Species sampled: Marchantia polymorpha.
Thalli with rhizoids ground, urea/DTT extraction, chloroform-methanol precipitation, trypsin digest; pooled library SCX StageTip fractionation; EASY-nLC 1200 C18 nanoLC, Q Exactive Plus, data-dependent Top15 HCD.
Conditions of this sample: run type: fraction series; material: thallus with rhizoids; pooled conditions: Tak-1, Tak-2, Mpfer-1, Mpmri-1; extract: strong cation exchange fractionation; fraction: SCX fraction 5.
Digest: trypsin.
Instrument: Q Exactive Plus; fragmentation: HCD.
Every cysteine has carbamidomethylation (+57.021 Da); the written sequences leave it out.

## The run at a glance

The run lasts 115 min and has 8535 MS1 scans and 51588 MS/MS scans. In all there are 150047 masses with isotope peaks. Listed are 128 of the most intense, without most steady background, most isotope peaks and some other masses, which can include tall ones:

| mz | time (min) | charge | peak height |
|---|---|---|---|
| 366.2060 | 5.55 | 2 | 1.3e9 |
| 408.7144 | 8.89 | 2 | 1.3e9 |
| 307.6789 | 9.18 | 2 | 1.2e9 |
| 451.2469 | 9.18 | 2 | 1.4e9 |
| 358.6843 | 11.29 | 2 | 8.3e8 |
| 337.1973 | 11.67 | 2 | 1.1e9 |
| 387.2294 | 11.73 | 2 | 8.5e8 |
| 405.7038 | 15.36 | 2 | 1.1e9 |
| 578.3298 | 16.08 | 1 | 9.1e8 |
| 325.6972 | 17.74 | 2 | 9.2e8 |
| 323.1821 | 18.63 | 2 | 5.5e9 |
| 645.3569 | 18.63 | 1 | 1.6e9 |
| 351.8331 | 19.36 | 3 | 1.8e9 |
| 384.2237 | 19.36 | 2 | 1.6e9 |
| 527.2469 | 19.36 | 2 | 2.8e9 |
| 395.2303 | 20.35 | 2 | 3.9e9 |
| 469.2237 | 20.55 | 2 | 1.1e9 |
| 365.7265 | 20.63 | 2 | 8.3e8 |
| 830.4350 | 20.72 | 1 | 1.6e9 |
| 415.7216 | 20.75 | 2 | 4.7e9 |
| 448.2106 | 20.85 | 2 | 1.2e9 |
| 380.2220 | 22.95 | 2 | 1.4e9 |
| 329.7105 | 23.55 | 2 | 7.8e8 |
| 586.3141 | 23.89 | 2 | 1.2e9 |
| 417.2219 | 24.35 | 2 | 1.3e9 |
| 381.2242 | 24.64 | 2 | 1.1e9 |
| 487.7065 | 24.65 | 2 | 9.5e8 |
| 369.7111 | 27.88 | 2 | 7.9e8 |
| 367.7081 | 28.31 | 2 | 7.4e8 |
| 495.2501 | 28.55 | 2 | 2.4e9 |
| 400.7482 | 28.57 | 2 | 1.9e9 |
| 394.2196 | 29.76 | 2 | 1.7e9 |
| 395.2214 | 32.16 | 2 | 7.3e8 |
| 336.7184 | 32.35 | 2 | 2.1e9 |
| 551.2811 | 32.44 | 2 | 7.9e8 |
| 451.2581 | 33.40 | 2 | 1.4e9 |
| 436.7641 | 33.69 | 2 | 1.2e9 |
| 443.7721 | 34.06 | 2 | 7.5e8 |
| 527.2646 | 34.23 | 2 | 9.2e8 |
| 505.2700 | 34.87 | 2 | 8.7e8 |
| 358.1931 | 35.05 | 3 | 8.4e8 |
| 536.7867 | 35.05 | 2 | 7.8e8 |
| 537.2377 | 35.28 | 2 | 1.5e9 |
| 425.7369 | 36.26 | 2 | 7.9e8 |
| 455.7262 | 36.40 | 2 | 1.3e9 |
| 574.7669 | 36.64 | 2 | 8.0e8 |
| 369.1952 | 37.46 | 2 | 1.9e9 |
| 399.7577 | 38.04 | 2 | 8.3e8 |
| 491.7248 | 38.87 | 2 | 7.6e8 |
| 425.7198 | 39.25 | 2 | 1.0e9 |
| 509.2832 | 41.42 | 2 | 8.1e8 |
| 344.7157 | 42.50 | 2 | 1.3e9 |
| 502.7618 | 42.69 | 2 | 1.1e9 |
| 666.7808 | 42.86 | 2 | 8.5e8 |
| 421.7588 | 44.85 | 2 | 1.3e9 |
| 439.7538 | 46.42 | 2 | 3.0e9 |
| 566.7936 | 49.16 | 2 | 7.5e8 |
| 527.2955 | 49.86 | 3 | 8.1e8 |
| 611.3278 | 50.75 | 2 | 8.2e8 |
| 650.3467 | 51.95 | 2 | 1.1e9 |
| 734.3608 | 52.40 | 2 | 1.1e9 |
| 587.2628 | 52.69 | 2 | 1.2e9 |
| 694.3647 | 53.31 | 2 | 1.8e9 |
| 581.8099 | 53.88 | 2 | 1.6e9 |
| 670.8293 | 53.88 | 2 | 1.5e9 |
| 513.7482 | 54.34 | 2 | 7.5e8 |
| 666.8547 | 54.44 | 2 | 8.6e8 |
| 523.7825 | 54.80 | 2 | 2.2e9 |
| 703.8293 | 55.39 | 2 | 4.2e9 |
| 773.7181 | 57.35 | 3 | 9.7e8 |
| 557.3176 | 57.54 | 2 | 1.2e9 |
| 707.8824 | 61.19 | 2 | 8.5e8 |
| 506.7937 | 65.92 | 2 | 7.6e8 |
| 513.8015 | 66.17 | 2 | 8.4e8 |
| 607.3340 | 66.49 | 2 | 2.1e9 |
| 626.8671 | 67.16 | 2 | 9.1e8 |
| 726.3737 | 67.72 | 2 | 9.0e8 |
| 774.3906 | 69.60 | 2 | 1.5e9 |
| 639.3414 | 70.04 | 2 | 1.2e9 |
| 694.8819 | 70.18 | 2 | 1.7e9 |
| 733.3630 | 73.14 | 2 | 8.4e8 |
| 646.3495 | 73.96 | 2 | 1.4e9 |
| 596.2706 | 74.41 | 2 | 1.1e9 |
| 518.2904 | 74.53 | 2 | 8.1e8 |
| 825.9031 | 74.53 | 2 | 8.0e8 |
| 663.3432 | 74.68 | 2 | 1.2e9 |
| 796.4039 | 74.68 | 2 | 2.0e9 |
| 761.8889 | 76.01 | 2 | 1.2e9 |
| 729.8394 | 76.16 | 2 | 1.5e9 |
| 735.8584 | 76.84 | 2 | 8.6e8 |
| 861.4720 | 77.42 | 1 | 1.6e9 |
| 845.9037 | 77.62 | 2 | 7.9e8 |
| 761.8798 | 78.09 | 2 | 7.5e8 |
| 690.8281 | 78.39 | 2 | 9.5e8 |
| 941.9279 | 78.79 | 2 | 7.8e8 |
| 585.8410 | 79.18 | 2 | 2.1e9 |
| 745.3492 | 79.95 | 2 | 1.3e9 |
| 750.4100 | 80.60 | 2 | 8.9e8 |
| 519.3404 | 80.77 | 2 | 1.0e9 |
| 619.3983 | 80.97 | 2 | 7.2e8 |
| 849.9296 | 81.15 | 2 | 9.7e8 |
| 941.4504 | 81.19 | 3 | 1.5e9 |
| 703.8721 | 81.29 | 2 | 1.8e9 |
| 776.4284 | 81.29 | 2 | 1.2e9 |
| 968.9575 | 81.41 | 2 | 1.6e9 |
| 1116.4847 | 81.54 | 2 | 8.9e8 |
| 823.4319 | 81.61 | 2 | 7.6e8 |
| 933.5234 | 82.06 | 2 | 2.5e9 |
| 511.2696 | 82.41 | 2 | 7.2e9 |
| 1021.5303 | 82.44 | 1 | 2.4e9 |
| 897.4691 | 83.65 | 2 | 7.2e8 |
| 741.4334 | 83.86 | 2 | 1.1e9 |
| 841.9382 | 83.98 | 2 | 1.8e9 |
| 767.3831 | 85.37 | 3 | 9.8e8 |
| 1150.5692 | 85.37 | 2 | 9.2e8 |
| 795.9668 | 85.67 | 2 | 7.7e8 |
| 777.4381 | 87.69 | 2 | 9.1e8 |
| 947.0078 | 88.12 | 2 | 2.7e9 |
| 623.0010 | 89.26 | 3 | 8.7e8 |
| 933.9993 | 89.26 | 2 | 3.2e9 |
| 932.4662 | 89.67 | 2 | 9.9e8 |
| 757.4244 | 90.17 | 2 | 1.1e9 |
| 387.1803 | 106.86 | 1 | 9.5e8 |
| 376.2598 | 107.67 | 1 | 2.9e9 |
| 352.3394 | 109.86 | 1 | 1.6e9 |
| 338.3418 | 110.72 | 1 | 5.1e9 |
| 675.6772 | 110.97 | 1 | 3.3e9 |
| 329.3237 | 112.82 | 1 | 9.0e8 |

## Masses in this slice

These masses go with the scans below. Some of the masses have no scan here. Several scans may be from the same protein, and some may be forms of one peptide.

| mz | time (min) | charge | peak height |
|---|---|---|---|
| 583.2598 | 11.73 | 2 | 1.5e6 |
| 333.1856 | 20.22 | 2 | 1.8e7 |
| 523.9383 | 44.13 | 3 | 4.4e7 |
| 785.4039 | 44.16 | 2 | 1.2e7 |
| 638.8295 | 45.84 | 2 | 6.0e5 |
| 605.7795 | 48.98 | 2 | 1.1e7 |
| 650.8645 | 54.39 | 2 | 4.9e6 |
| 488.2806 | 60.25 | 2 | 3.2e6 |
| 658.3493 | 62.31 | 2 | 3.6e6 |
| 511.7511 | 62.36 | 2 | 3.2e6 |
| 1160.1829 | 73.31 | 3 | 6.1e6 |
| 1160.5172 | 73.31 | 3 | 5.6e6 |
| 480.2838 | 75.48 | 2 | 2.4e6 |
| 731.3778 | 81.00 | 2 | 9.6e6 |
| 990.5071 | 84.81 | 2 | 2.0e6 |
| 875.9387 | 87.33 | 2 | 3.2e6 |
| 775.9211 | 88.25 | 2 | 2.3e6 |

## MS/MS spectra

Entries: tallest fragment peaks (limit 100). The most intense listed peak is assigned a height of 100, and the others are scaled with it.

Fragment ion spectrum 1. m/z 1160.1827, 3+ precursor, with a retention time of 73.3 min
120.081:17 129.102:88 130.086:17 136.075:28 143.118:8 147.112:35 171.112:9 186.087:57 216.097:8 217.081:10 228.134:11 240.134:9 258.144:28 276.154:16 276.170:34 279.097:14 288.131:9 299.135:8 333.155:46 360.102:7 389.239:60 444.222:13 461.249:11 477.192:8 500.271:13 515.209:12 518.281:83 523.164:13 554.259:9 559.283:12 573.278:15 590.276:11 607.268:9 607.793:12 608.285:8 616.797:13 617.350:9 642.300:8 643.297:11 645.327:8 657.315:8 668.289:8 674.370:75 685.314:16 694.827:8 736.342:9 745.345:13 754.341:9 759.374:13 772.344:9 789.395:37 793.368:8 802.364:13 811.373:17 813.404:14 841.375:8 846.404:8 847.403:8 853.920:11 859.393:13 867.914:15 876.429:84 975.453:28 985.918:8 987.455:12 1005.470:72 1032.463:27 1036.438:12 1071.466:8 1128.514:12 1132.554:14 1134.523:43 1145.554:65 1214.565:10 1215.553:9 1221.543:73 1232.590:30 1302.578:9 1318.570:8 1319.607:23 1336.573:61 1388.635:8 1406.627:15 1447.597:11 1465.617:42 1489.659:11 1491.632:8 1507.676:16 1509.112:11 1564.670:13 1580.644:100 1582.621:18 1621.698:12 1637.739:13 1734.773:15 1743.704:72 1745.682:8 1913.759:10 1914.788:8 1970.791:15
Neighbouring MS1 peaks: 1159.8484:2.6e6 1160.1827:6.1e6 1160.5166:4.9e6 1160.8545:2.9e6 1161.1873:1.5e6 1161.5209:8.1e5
Matches:
- ANFKPSNSEGLSSSTGGLYDEDSEESDGVELEK picked at isotope +1 | very high, 99%
Peaks accounted for: F immonium 120.081; y1-18 129.102; y1-17 130.086; Y immonium 136.075; int GL-28 143.118; y1 147.112; int GL 171.112; b2 186.087; int TGG 216.097; int SE 217.081; int GGL 228.134; y2-18 258.144; y2 276.154; int FK 276.170; int YD 279.097; int PSN 299.135; b3 333.155; int DED 360.102; y3 389.239; b4-17 444.222; b4 461.249; y4-18 500.271; int PSNSE 515.209; y4 518.281; int YDED 523.164; b11^2+ 573.278; b12-18^2+ 607.793; b12-17^2+ 608.285; b12^2+ 616.797; y5 617.350; b6 645.327; y6 674.370; b14-18^2+ 694.827; b15-18^2+ 745.345; b15^2+ 754.341; b7 759.374; y7 789.395; b17-18^2+ 802.364; b17^2+ 811.373; b8 846.404; b8 isotope 847.403; y8-17 859.393; b18^2+ 867.914; y8 876.429; b9 975.453; y18^2+ 985.918; y9-18 987.455; y9 1005.470; b10 1032.463; y19^2+ 1036.438; b21^2+ 1071.466; b11-17 1128.514; y10 1134.523; b11 1145.554; b12-18 1214.565; b12-17 1215.553; y11 1221.543; b12 1232.590; b13-17 1302.578; y12-18 1318.570; b13 1319.607; y12 1336.573; b14-18 1388.635; b14 1406.627; y13-18 1447.597; y13 1465.617; b15 1507.676; y30-17^2+ 1564.670; y14 1580.644; y31-18^2+ 1637.739; y15 1743.704

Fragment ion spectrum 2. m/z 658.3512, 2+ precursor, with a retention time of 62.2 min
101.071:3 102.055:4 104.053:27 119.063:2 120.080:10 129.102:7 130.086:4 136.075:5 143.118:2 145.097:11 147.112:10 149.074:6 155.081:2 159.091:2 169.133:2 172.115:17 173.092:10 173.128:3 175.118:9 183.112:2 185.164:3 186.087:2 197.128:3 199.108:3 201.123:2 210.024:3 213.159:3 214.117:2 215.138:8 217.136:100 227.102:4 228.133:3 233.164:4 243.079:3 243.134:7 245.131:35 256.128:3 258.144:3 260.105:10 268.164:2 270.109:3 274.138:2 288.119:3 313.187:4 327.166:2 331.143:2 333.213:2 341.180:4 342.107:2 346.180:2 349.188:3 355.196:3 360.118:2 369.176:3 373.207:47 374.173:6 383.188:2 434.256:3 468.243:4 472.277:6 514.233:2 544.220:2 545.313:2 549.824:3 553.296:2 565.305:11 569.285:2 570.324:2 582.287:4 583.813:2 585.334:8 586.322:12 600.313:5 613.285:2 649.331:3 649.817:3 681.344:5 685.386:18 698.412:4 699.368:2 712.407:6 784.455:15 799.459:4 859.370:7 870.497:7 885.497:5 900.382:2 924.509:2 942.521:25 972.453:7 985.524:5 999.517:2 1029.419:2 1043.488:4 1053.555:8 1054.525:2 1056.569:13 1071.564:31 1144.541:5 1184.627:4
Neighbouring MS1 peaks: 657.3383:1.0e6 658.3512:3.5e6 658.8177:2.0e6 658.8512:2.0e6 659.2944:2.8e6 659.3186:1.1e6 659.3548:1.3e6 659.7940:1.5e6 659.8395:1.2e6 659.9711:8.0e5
Matches:
- MLEGTVVNVPEK | very high, 99%
Peaks accounted for: E immonium 102.055; M immonium 104.053; y1-18 129.102; y1-17 130.086; y1 147.112; int VP-28 169.133; int TV-28 173.128; int TV-18 183.112; int VP 197.128; int PE-28 199.108; int TV 201.123; int VN 214.117; int LE-28 215.138; a2 217.136; int PE 227.102; int LE 243.134; b2 245.131; y2-18 258.144; int EGT-18 270.109; int EGT 288.119; int VVN 313.187; a3 346.180; y3-18 355.196; y3 373.207; b3 374.173; y4 472.277; b5-18 514.233; y5-17 569.285; y5 586.322; y6 685.386; y7 784.455; y8 885.497; y9-18 924.509; y9 942.521; y10-18 1053.555; y10 1071.564

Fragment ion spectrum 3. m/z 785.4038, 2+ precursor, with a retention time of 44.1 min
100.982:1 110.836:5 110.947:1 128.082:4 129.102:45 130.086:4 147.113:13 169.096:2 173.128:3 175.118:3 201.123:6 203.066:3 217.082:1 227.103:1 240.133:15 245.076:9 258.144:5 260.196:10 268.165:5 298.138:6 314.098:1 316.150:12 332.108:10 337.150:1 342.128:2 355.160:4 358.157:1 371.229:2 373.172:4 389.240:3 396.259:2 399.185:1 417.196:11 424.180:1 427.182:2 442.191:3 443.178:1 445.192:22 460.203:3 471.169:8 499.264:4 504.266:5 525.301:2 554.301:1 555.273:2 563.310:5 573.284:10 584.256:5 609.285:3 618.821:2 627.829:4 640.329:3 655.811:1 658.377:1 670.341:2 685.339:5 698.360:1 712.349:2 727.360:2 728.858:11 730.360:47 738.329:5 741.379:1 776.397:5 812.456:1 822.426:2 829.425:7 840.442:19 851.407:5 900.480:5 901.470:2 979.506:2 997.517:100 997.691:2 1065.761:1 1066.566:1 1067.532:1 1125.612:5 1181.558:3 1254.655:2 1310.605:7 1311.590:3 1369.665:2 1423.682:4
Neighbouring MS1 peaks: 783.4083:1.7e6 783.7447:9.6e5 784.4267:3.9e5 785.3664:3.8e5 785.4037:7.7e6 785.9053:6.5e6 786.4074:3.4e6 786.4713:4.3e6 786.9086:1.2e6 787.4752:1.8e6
Matches:
- ISDEKPAVPEDEIK | very high, 99%
Peaks accounted for: y1-18 129.102; y1-17 130.086; y1 147.113; int PA 169.096; a2 173.128; b2 201.123; int SD 203.066; int DE-28 217.082; int PE 227.103; int EK-18 240.133; int DE 245.076; int EK 258.144; y2 260.196; int PAV 268.165; b3-18 298.138; int SDE-18 314.098; b3 316.150; int SDE 332.108; int PED 342.128; int DEK-18 355.160; int DEI 358.157; y3-18 371.229; int DEK 373.172; y3 389.240; int KPAV 396.259; a4 417.196; b4-18 427.182; b4 445.192; int SDEK 460.203; int PEDE 471.169; y9^2+ 499.264; y4 504.266; y10-18^2+ 554.301; b5-18 555.273; y10^2+ 563.310; b5 573.284; int PEDEI 584.256; int PAVPED 609.285; y11-18^2+ 618.821; y11^2+ 627.829; b12^2+ 655.811; b6 670.341; y12^2+ 685.339; b13^2+ 712.349; y13^2+ 728.858; y6 730.360; b7 741.379; precursor-18^2+ 776.397; b8-18 822.426; y7 829.425; b8 840.442; y9-18 979.506; y9 997.517; y10 1125.612; b11 1181.558; y11 1254.655; b12 1310.605; y12 1369.665; b13 1423.682

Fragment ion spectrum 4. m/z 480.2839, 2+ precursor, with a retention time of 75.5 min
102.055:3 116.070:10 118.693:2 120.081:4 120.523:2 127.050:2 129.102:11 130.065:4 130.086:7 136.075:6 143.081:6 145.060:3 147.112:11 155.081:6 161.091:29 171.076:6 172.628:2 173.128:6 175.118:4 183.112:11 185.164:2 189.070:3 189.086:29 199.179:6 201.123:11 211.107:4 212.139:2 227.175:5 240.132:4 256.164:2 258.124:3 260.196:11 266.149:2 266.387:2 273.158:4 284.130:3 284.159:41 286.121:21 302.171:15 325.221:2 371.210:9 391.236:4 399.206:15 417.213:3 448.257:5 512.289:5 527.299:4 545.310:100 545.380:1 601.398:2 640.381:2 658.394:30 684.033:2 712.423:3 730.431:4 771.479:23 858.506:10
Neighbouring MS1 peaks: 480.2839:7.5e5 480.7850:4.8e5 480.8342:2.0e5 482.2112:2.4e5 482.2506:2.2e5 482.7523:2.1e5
Matches:
- TSLLPGMLK | very high, 99%
Peaks accounted for: y1-18 129.102; y1-17 130.086; y1 147.112; int PG 155.081; a2 161.091; b2-18 171.076; int SL-28 173.128; int SL-18 183.112; int GM 189.070; b2 189.086; int LL-28 199.179; int SL 201.123; int LL 227.175; y2 260.196; y5^2+ 273.158; b3-18 284.159; int PGM 286.121; b3 302.171; y3 391.236; int LPGM 399.206; y4 448.257; y5 545.310; y6 658.394; y7 771.479; y8 858.506

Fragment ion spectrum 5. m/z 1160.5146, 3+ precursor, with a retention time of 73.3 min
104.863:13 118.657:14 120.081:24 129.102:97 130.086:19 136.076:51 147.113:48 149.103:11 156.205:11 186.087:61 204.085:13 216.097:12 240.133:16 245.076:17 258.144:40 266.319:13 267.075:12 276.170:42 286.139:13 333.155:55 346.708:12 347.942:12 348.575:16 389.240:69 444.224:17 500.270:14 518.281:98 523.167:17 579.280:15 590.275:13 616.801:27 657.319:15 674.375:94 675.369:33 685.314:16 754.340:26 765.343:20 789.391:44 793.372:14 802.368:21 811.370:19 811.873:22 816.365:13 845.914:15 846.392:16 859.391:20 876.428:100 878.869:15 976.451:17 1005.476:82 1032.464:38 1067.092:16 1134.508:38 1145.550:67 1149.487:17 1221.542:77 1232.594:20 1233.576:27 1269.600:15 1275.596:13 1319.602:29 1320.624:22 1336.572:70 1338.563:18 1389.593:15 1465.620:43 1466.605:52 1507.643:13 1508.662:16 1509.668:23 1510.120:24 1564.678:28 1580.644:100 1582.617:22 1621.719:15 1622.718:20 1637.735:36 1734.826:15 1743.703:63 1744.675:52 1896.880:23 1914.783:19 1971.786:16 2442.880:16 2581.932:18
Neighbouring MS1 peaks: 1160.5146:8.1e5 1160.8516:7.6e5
Matches:
- ANFKPSNSEGLSSSTGGLYDEDSEESDGVELEK picked at isotope +2 | very high, 99%
Peaks accounted for: F immonium 120.081; y1-18 129.102; y1-17 130.086; Y immonium 136.076; y1 147.113; b2 186.087; int TGG 216.097; int DE 245.076; y2-18 258.144; int FK 276.170; int GVE 286.139; b3 333.155; y3 389.240; b4-17 444.224; y4-18 500.270; y4 518.281; int YDED 523.167; b12^2+ 616.801; y6 674.375; y7 789.391; b17-18^2+ 802.368; b17^2+ 811.370; b17^2+ isotope 811.873; y8-17 859.391; y8 876.428; y9 1005.476; b10 1032.464; y10 1134.508; b11 1145.550; y11 1221.542; b12 1232.594; b13 1319.602; y12 1336.572; y13 1465.620; y30-17^2+ 1564.678; y14 1580.644; b17 1621.719; b17 isotope 1622.718; y31-18^2+ 1637.735; b18 1734.826; y15 1743.703

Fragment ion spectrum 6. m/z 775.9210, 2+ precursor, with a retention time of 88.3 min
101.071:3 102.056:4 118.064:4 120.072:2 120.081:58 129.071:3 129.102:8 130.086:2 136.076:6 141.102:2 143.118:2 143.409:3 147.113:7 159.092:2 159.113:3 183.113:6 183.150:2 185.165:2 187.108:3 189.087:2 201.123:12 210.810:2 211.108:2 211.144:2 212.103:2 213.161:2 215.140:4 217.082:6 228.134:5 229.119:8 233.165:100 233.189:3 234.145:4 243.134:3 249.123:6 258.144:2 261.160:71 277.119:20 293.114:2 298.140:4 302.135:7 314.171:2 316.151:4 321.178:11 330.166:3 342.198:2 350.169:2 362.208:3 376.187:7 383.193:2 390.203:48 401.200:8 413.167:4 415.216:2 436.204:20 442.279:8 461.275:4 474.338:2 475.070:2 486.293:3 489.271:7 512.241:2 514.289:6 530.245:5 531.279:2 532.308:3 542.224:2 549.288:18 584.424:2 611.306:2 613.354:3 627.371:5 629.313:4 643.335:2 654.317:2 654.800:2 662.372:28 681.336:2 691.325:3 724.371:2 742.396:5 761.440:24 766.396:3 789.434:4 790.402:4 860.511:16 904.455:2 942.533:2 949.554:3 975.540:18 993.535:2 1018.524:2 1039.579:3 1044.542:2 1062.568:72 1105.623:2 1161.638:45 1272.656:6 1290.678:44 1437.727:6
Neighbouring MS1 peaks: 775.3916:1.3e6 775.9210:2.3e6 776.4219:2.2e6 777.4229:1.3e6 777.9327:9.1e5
Matches:
- LFEVSDVVLLDSSK | very high, 99%
Peaks accounted for: E immonium 102.056; F immonium 120.081; y1-18 129.102; y1-17 130.086; y1 147.113; int VS-28 159.113; int VL-28 185.165; int VS 187.108; int EV-28 201.123; int EV-18 211.108; int VL 213.161; int EV 229.119; a2 233.165; y2 234.145; int FE-28 249.123; b2 261.160; int FE 277.119; int EVS-18 298.140; int VSD 302.135; int DVV 314.171; int EVS 316.151; y3 321.178; a3 362.208; int FEV 376.187; b3 390.203; int VSDV 401.200; y4 436.204; a4 461.275; b4 489.271; y5-18 531.279; y5 549.288; y6 662.372; b6 691.325; y7 761.440; b7 790.402; y8 860.511; y9 975.540; y10 1062.568; y11 1161.638; y12 1290.678

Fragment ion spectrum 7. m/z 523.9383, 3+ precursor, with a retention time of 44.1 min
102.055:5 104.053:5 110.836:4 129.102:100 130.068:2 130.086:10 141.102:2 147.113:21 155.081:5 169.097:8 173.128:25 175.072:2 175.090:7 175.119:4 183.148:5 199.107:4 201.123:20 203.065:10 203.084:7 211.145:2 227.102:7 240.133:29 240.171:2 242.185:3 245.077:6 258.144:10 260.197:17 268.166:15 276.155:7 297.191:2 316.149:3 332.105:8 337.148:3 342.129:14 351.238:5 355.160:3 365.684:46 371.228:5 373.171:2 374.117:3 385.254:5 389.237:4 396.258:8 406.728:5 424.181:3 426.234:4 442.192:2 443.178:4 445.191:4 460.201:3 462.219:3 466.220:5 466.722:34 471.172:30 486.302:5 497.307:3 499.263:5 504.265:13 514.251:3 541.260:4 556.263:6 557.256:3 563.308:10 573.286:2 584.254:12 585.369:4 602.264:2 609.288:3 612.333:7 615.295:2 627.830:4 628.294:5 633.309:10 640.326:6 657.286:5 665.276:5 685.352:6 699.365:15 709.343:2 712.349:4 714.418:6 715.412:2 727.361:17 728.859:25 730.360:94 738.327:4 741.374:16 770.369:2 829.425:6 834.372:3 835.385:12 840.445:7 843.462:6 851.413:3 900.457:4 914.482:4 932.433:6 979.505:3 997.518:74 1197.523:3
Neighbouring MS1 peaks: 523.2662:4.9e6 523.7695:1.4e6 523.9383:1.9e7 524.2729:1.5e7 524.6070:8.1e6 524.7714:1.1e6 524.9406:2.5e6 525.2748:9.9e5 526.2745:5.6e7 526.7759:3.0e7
The same neutral mass as scan 3, at another charge and at about the same time. Shared peaks include scan 3's y4, y6, y7, y9, y9^2+, y10^2+, y11^2+ and y13^2+.
Matches:
- ISDEKPAVPEDEIK | very high, 99%
Peaks accounted for: E immonium 102.055; y1-18 129.102; y1-17 130.086; int PA-28 141.102; y1 147.113; int PA 169.097; a2 173.128; int SD-28 175.072; int PE-28 199.107; b2 201.123; int SD 203.065; int PE 227.102; int EK-18 240.133; y2-18 242.185; int DE 245.077; int EK 258.144; y2 260.197; int PAV 268.166; int KPA 297.191; b3 316.149; int SDE 332.105; int PED 342.129; int DEK-18 355.160; y6^2+ 365.684; y3-18 371.228; int DEK 373.171; int EDE 374.117; y3 389.237; int KPAV 396.258; int EKPA 426.234; b4 445.191; int SDEK 460.201; int PEDE 471.172; y9^2+ 499.263; y4 504.265; b5-17 556.263; y10^2+ 563.308; b5 573.286; int PEDEI 584.254; int PAVPED 609.288; y5-18 615.295; y11^2+ 627.830; y5 633.309; b13^2+ 712.349; y13^2+ 728.859; y6 730.360; b7 741.374; y7 829.425; b8 840.445; y8 900.457; y9-18 979.505; y9 997.518

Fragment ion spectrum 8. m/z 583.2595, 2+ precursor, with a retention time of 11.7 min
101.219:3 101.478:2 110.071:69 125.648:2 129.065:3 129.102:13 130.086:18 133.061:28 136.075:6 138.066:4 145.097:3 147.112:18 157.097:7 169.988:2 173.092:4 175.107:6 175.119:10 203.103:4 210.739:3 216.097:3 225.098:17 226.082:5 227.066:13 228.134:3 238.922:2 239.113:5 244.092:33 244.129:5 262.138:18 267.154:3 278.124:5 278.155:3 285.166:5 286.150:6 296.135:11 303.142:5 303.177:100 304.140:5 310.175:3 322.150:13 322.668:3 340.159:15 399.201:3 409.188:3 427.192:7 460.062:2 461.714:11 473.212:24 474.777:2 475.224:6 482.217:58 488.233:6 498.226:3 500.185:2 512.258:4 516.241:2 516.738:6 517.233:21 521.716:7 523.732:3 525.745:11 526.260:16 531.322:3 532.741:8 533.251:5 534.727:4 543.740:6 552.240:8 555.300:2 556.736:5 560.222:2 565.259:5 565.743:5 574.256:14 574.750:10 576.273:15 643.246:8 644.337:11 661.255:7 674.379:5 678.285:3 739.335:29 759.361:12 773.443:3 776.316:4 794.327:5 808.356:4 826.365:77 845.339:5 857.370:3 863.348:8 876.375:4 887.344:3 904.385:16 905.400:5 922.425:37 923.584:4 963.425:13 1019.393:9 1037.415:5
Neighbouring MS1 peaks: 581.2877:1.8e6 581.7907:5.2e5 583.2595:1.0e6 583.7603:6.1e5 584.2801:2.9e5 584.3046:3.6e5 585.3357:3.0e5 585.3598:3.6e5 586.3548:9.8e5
Matches:
- DQYDRPEDK | very high, 99%
Peaks accounted for: y1-18 129.102; y1-17 130.086; Y immonium 136.075; y1 147.112; a2 216.097; b2-18 226.082; b2-17 227.066; b2 244.092; y2-18 244.129; y2 262.138; y5^2+ 322.668; y7^2+ 461.714; y4 488.233; int DRPE 498.226; y8-18^2+ 516.738; y8-17^2+ 517.233; y8^2+ 525.745; precursor-18^2+ 574.256; precursor-17^2+ 574.750; y5 644.337; b5-17 661.255; b5 678.285; y6 759.361; b7-17 887.344; b7 904.385; y7-17 905.400; y7 922.425; b8 1019.393

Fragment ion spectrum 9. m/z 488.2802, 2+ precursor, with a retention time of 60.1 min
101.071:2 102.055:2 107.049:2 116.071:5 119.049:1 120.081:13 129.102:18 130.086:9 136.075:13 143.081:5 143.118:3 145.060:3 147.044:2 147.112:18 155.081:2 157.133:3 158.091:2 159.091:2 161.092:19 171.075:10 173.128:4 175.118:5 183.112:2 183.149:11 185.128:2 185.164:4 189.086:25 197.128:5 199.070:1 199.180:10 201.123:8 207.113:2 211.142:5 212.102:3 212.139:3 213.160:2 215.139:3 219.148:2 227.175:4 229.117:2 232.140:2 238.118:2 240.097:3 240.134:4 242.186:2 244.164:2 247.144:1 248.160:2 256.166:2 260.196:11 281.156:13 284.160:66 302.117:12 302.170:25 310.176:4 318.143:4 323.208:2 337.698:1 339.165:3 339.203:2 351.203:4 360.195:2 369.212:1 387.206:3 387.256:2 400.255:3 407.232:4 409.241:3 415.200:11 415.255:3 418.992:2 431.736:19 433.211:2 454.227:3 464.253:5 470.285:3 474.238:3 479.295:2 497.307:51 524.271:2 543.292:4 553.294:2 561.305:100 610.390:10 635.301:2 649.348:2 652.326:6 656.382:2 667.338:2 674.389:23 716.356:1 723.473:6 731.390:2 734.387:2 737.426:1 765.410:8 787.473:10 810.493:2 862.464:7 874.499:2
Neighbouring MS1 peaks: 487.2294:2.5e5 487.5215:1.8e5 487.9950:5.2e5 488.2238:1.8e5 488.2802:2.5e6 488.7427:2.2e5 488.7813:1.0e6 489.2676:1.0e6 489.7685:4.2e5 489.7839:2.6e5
Compared with scan 4, this peptide measures about 15.99 Da heavier. The peaks in common include scan 4's b2, b3, y1 and y2. Shifted by that mass, divided by the ion's charge: scan 4's y3 to 407.232, y4 to 464.253, y5 to 561.305, y5^2+ to 281.156, y6 to 674.389.
Matches:
- TSLLPGM[Oxidation]LK | very high, 99%
Peaks accounted for: y1-18 129.102; y1-17 130.086; y1 147.112; int PG 155.081; a2 161.092; b2-18 171.075; int SL-28 173.128; int SL-18 183.112; int LP-28 183.149; b2 189.086; int LL-28 199.180; int SL 201.123; int LP 211.142; int LL 227.175; y2-18 242.186; y2 260.196; y5^2+ 281.156; b3-18 284.160; int PGM[Oxidation] 302.117; b3 302.170; y6^2+ 337.698; a4 387.256; y4-64 400.255; y3 407.232; int LPGM[Oxidation] 415.200; b4 415.255; y4 464.253; y5-64 497.307; y5 561.305; y6-64 610.390; y6 674.389; b7 716.356; y7-64 723.473; y7 787.473; y8 874.499

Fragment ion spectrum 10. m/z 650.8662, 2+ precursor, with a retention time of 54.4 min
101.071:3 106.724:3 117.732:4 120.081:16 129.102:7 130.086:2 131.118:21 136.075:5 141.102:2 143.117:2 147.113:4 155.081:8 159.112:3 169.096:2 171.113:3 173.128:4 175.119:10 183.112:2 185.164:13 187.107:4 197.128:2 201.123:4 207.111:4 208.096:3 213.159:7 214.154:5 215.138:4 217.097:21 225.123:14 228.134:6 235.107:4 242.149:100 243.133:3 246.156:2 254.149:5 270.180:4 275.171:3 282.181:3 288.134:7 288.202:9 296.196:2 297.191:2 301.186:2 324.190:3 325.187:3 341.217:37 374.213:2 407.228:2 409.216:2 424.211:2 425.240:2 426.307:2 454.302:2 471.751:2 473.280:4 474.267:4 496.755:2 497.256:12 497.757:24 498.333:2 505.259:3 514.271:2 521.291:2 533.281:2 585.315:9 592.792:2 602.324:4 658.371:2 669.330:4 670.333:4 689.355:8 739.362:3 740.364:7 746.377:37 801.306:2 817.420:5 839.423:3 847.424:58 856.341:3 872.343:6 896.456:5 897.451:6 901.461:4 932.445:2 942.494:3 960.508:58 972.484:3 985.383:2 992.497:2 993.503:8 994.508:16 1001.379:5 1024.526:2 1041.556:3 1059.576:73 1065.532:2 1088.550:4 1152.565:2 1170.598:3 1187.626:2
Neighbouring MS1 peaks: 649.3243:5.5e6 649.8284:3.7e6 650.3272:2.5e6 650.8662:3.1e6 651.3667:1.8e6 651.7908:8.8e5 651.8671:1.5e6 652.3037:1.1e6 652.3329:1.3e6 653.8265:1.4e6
Matches:
- IQVLTGSQGEIR | very high, 99%
Peaks accounted for: Q immonium 101.071; y1 175.119; int VL-28 185.164; int LT-18 197.128; int VL 213.159; a2 214.154; int LT 215.138; b2-17 225.123; int QV 228.134; b2 242.149; int EI 243.133; y2 288.202; b3-17 324.190; b3 341.217; y8^2+ 424.211; a4 426.307; b4 454.302; y9-18^2+ 471.751; y4 474.267; y10-18^2+ 521.291; y11-18^2+ 585.315; y5 602.324; y6 689.355; y7 746.377; y8 847.424; y9-18 942.494; y9 960.508; y10-18 1041.556; y10 1059.576; y11-17 1170.598; y11 1187.626

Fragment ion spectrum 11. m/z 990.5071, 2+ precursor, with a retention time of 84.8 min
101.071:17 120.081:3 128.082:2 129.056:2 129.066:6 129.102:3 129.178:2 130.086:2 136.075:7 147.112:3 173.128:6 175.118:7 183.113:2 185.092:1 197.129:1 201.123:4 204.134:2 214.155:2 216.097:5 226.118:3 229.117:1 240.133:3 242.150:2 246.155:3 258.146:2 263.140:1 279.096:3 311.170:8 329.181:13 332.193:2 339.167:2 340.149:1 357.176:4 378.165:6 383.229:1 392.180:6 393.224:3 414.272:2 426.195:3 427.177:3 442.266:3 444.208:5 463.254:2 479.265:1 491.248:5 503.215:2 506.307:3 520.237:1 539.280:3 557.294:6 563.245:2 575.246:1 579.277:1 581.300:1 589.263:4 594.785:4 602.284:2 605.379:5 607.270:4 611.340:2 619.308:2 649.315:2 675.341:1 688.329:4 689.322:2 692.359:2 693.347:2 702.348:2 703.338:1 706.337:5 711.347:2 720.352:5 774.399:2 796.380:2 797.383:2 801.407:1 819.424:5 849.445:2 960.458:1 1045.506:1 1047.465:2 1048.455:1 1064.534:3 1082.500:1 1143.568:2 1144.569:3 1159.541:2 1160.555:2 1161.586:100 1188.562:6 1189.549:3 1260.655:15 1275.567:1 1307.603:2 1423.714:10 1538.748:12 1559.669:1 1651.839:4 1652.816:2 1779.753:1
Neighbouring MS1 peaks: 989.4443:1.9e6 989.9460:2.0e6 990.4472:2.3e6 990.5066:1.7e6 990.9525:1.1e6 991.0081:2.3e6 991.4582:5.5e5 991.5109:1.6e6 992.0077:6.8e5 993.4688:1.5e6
Matches:
- LSQIDYVPSQEDVLFAR | very high, 99%
Peaks accounted for: Q immonium 101.071; F immonium 120.081; Y immonium 136.075; a2 173.128; y1 175.118; b2-18 183.113; int PS 185.092; int VP 197.129; b2 201.123; int QI-28 214.155; int SQ 216.097; int ID 229.117; int QI 242.150; y2 246.155; int YV 263.140; int DY 279.096; b3-18 311.170; b3 329.181; int QID 357.176; int DYV 378.165; int IDY 392.180; y3 393.224; a4 414.272; b4 442.266; int SQID 444.208; int IDYV 491.248; y4 506.307; int QIDY 520.237; b5-18 539.280; b5 557.294; y10^2+ 581.300; y5 605.379; a6 692.359; b6-18 702.348; b6 720.352; b7-18 801.407; b7 819.424; y7 849.445; y9 1064.534; y10-18 1143.568; y10-17 1144.569; y10 1161.586; y11 1260.655; y12 1423.714; y13 1538.748; y14 1651.839
Likely co-fragmented peptide: TVGGGDDAFNTFFSETGAGK (2+), giving y1 147.112; y2 204.134; b3 258.146; y4 332.193; y7 649.315; y8 796.380

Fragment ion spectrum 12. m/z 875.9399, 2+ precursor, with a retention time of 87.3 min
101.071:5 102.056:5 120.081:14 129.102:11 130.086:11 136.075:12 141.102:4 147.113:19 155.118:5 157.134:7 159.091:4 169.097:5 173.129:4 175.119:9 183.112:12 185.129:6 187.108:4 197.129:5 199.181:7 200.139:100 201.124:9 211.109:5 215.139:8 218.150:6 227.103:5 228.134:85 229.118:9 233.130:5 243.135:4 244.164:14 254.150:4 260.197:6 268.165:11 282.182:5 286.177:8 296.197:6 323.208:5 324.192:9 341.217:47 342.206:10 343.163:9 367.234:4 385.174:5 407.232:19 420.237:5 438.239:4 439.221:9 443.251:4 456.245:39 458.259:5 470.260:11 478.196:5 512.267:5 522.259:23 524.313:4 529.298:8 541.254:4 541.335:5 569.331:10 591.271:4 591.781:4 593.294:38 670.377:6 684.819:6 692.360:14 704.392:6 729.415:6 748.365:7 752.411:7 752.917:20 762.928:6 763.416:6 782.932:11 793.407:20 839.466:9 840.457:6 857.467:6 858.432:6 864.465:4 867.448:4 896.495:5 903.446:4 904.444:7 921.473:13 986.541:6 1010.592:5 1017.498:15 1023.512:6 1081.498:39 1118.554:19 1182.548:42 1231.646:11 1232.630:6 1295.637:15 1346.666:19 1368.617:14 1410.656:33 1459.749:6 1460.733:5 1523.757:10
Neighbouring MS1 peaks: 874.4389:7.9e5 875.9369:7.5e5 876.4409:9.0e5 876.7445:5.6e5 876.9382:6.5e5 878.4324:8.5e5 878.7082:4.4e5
Matches:
- NLLDLTCQTVADM[Oxidation]IK | very high, 99%
Peaks accounted for: Q immonium 101.071; y1-18 129.102; y1-17 130.086; y1 147.113; int TV-28 173.129; int TV-18 183.112; int LT-18 197.129; a2 200.139; int TV 201.124; b2-17 211.109; int LT 215.139; b2 228.134; int LD 229.118; y2 260.197; b3-18 323.208; b3-17 324.192; b3 341.217; y3 407.232; b4-18 438.239; b4-17 439.221; int LDLT 443.251; b4 456.245; y4-64 458.259; y4 522.259; y5-64 529.298; y9^2+ 541.254; a5 541.335; b5 569.331; y10^2+ 591.781; y5 593.294; b6 670.377; y6 692.360; y7-64 729.415; y7 793.407; y8-64 857.467; y8-17 904.444; y8 921.473; y9-64 1017.498; y9 1081.498; y10-64 1118.554; y10 1182.548; y11 1295.637; y12-64 1346.666; y12 1410.656; y13-64 1459.749; y13 1523.757

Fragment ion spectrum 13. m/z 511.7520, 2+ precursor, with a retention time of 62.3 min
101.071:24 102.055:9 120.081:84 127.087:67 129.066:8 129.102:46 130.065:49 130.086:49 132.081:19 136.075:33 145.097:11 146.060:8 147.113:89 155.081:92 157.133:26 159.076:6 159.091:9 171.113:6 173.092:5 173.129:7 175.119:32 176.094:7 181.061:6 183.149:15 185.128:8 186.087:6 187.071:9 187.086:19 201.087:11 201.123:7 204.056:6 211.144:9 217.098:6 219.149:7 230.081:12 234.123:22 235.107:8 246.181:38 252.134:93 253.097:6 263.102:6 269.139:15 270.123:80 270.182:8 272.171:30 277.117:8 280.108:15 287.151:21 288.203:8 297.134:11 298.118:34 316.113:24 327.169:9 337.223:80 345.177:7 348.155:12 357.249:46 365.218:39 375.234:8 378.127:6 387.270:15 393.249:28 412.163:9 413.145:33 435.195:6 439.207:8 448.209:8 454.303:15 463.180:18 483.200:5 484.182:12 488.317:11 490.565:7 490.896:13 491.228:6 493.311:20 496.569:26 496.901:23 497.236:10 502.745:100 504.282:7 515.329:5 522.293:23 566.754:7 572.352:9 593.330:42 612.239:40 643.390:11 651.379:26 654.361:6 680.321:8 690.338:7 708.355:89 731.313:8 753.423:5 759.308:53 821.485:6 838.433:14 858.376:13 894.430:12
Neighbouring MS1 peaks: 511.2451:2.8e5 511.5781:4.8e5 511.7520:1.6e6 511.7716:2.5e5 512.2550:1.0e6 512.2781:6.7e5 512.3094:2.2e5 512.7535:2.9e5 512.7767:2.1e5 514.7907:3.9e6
Matches:
- QWDAEFVK | very high, 99%
Peaks accounted for: a1 101.071; E immonium 102.055; F immonium 120.081; y1-18 129.102; y1-17 130.086; y1 147.113; W immonium 159.091; y2 246.181; a2 287.151; b2-18 297.134; b2-17 298.118; int DAE 316.113; int AEF 348.155; y3 393.249; b3-18 412.163; b3-17 413.145; y7-17^2+ 439.207; int DAEF 463.180; b4-18 483.200; b4-17 484.182; precursor-18^2+ 502.745; y4-18 504.282; y4 522.293; y5 593.330; b5-18 612.239; y6 708.355; b6-18 759.308; b7-18 858.376; y7 894.430

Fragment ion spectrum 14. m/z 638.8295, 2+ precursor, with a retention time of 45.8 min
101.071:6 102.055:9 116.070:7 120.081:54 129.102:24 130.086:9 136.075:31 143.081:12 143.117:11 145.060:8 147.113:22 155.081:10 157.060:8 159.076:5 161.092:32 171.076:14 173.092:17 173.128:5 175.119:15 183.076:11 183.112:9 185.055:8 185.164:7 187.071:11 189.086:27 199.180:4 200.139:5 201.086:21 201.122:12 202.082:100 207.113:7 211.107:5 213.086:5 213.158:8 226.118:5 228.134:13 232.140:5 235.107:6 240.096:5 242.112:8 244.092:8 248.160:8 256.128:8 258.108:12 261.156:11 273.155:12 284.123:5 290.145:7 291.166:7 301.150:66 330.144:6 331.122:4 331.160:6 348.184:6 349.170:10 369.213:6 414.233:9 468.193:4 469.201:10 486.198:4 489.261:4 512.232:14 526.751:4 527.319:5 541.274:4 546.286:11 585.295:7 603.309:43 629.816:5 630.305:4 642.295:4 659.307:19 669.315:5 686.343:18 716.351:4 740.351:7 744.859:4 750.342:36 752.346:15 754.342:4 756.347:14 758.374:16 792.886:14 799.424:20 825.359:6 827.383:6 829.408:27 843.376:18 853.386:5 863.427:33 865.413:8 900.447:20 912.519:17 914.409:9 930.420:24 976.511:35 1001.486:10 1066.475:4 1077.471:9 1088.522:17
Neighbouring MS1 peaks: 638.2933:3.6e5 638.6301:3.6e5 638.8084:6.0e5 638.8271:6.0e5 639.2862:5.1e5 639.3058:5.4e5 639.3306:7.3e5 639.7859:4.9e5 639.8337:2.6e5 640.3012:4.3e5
Matches:
- SNVLLM[Oxidation]GPTGSGK | very high, 99%
Peaks accounted for: y1-18 129.102; y1-17 130.086; y1 147.113; b2-17 185.055; b2 202.082; int GPT 256.128; a3 273.155; b3-17 284.123; y3 291.166; b3 301.150; y4-17 331.160; y4 348.184; b4 414.233; b5 527.319; y6 546.286; y7-18 585.295; y7 603.309; y8-64 686.343; y8 750.342; y9-64 799.424; y9 863.427; y10-64 912.519; y10 976.511

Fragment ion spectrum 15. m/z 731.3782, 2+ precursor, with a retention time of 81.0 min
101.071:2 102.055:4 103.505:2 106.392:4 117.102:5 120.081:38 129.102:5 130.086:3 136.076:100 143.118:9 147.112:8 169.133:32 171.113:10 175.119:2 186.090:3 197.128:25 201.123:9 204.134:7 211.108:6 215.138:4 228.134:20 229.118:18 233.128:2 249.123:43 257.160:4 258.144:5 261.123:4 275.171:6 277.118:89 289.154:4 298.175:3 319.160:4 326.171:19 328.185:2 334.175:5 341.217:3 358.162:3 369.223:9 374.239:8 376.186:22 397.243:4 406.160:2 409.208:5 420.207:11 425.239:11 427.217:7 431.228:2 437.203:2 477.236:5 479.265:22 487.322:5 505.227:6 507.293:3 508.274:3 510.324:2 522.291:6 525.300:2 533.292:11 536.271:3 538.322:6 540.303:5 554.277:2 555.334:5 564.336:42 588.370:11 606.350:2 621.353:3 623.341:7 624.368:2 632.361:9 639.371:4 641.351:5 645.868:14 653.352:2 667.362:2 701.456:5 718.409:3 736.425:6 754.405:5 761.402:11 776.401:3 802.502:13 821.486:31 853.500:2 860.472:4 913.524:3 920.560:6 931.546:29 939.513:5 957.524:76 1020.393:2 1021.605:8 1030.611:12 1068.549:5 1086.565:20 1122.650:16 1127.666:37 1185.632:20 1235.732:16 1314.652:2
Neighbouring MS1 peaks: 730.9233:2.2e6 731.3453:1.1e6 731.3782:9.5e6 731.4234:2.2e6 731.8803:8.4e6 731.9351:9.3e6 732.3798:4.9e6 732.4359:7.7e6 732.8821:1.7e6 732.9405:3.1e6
Matches:
- FEVEPVEVITDGK | very high, 99%
Peaks accounted for: E immonium 102.055; F immonium 120.081; y1-18 129.102; y1-17 130.086; y1 147.112; y2 204.134; a2 249.123; b2 277.118; y3 319.160; int VEP 326.171; int VEV 328.185; int EVE 358.162; b3 376.186; y4 420.207; int VEPV 425.239; a4 477.236; y9^2+ 479.265; b4 505.227; y5 533.292; int PVEVI 538.322; y6 632.361; int PVEVIT 639.371; y7 761.402; y8 860.472; y9-18 939.513; y9 957.524; y10-18 1068.549; y10 1086.565; y11 1185.632
Likely co-fragmented peptide: GLYPVETITIVQK (2+), giving b2 171.113; y2 275.171; b3 334.175; y3 374.239; b4 431.228; y4 487.322; y5 588.370; y6 701.456; y7 802.502; y8 931.546; y9 1030.611; y10 1127.666

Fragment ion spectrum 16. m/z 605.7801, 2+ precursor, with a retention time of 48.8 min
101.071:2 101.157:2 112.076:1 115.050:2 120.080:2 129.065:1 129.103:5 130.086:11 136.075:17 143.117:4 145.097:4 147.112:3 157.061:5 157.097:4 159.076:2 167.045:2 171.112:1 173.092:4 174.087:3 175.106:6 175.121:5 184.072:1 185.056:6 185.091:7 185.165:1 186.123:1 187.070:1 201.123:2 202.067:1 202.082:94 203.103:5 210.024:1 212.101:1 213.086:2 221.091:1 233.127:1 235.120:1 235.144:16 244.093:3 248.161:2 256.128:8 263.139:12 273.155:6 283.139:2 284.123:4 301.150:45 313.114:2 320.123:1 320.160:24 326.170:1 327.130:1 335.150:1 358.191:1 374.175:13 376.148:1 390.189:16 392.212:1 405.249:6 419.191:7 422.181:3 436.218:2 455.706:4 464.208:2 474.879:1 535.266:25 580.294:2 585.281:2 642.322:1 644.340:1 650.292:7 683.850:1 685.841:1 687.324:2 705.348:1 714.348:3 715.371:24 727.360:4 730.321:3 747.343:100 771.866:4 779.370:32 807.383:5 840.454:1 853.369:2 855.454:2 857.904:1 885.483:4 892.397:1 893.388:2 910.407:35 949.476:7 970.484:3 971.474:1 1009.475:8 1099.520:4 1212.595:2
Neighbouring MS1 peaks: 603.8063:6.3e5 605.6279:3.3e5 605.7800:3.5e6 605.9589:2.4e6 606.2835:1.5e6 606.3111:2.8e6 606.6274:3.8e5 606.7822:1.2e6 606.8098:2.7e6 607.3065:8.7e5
Matches:
- SNVYPDLSCR | very high, 99%
Peaks accounted for: Y immonium 136.075; a2 174.087; y1 175.121; b2-18 184.072; b2-17 185.056; int PD-28 185.091; int LS 201.123; b2 202.082; int PD 213.086; int VY-28 235.144; int VY 263.139; a3 273.155; b3-18 283.139; b3-17 284.123; b3 301.150; int PDL 326.170; y2 335.150; y6^2+ 374.175; int YPD 376.148; y3 422.181; y7^2+ 455.706; y4 535.266; y5 650.292; y6-17 730.321; y6 747.343; y7-18 892.397; y7-17 893.388; y7 910.407; y8 1009.475
Likely co-fragmented peptide: TTADGSALEDKFSTGSTK (3+), giving y1 147.112; b2 203.103; y2 248.161; y4 392.212; y6 580.294; y7 727.360; y8 855.454; y9 970.484; y10 1099.520

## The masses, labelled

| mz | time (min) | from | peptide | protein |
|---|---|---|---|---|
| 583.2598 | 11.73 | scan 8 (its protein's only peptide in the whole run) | DQYDRPEDK | Calcineurin-like phosphoesterase domain-containing protein (A0A176VMY8) (rests on one peptide) |
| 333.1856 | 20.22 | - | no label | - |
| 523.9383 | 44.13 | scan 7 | ISDEKPAVPEDEIK | SKP1 component dimerisation domain-containing protein (A0A176WES8) |
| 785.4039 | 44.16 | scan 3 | ISDEKPAVPEDEIK | SKP1 component dimerisation domain-containing protein (A0A176WES8) |
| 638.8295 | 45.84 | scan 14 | SNVLLM[Oxidation]GPTGSGK | Clp ATPase C-terminal domain-containing protein (A0AAF6AUA2) |
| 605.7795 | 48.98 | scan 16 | SNVYPDLSCR | phenylalanine--tRNA ligase (A0A176VSH9) |
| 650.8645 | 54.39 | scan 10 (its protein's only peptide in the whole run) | IQVLTGSQGEIR | peroxidase (A0A176WMJ6) (rests on one peptide) |
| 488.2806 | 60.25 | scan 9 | TSLLPGM[Oxidation]LK | phenylalanine--tRNA ligase (A0A176VSH9) |
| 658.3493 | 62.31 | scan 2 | MLEGTVVNVPEK | Clp ATPase C-terminal domain-containing protein (A0AAF6AUA2) |
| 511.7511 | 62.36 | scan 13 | QWDAEFVK | SKP1 component dimerisation domain-containing protein (A0A176WES8) |
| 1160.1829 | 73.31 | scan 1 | ANFKPSNSEGLSSSTGGLYDEDSEESDGVELEK picked at isotope +1 | Clp ATPase C-terminal domain-containing protein (A0AAF6AUA2) |
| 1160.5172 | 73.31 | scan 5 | ANFKPSNSEGLSSSTGGLYDEDSEESDGVELEK picked at isotope +2 | Clp ATPase C-terminal domain-containing protein (A0AAF6AUA2) |
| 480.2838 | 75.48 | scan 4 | TSLLPGMLK | phenylalanine--tRNA ligase (A0A176VSH9) |
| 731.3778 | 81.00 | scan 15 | FEVEPVEVITDGK | phenylalanine--tRNA ligase (A0A176VSH9) |
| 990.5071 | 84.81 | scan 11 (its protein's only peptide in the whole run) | LSQIDYVPSQEDVLFAR | Guanine nucleotide-binding protein alpha subunit (A0A2R6XC39) (rests on one peptide) |
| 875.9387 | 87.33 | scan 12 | NLLDLTCQTVADM[Oxidation]IK | SKP1 component dimerisation domain-containing protein (A0A176WES8) |
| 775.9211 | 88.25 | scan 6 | LFEVSDVVLLDSSK | phenylalanine--tRNA ligase (A0A176VSH9) |

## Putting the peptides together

- Scans 1, 2, 5 and 14: 3 peptides of Clp ATPase C-terminal domain-containing protein (Mp_1g25800, A0AAF6AUA2). These scans cover residues 280-325 and 414-425 of its 670 residues.
- Scans 3, 7, 12 and 13: 3 peptides of SKP1 component dimerisation domain-containing protein (AXG93_4874s1110, A0A176WES8). These scans cover residues 259-280 and 300-314 of its 348 residues.
- Scans 4, 6, 9, 15 and 16: 4 peptides of phenylalanine--tRNA ligase (AXG93_3340s1210, A0A176VSH9). These scans cover residues 332-354, 513-521 and 535-548 of its 652 residues.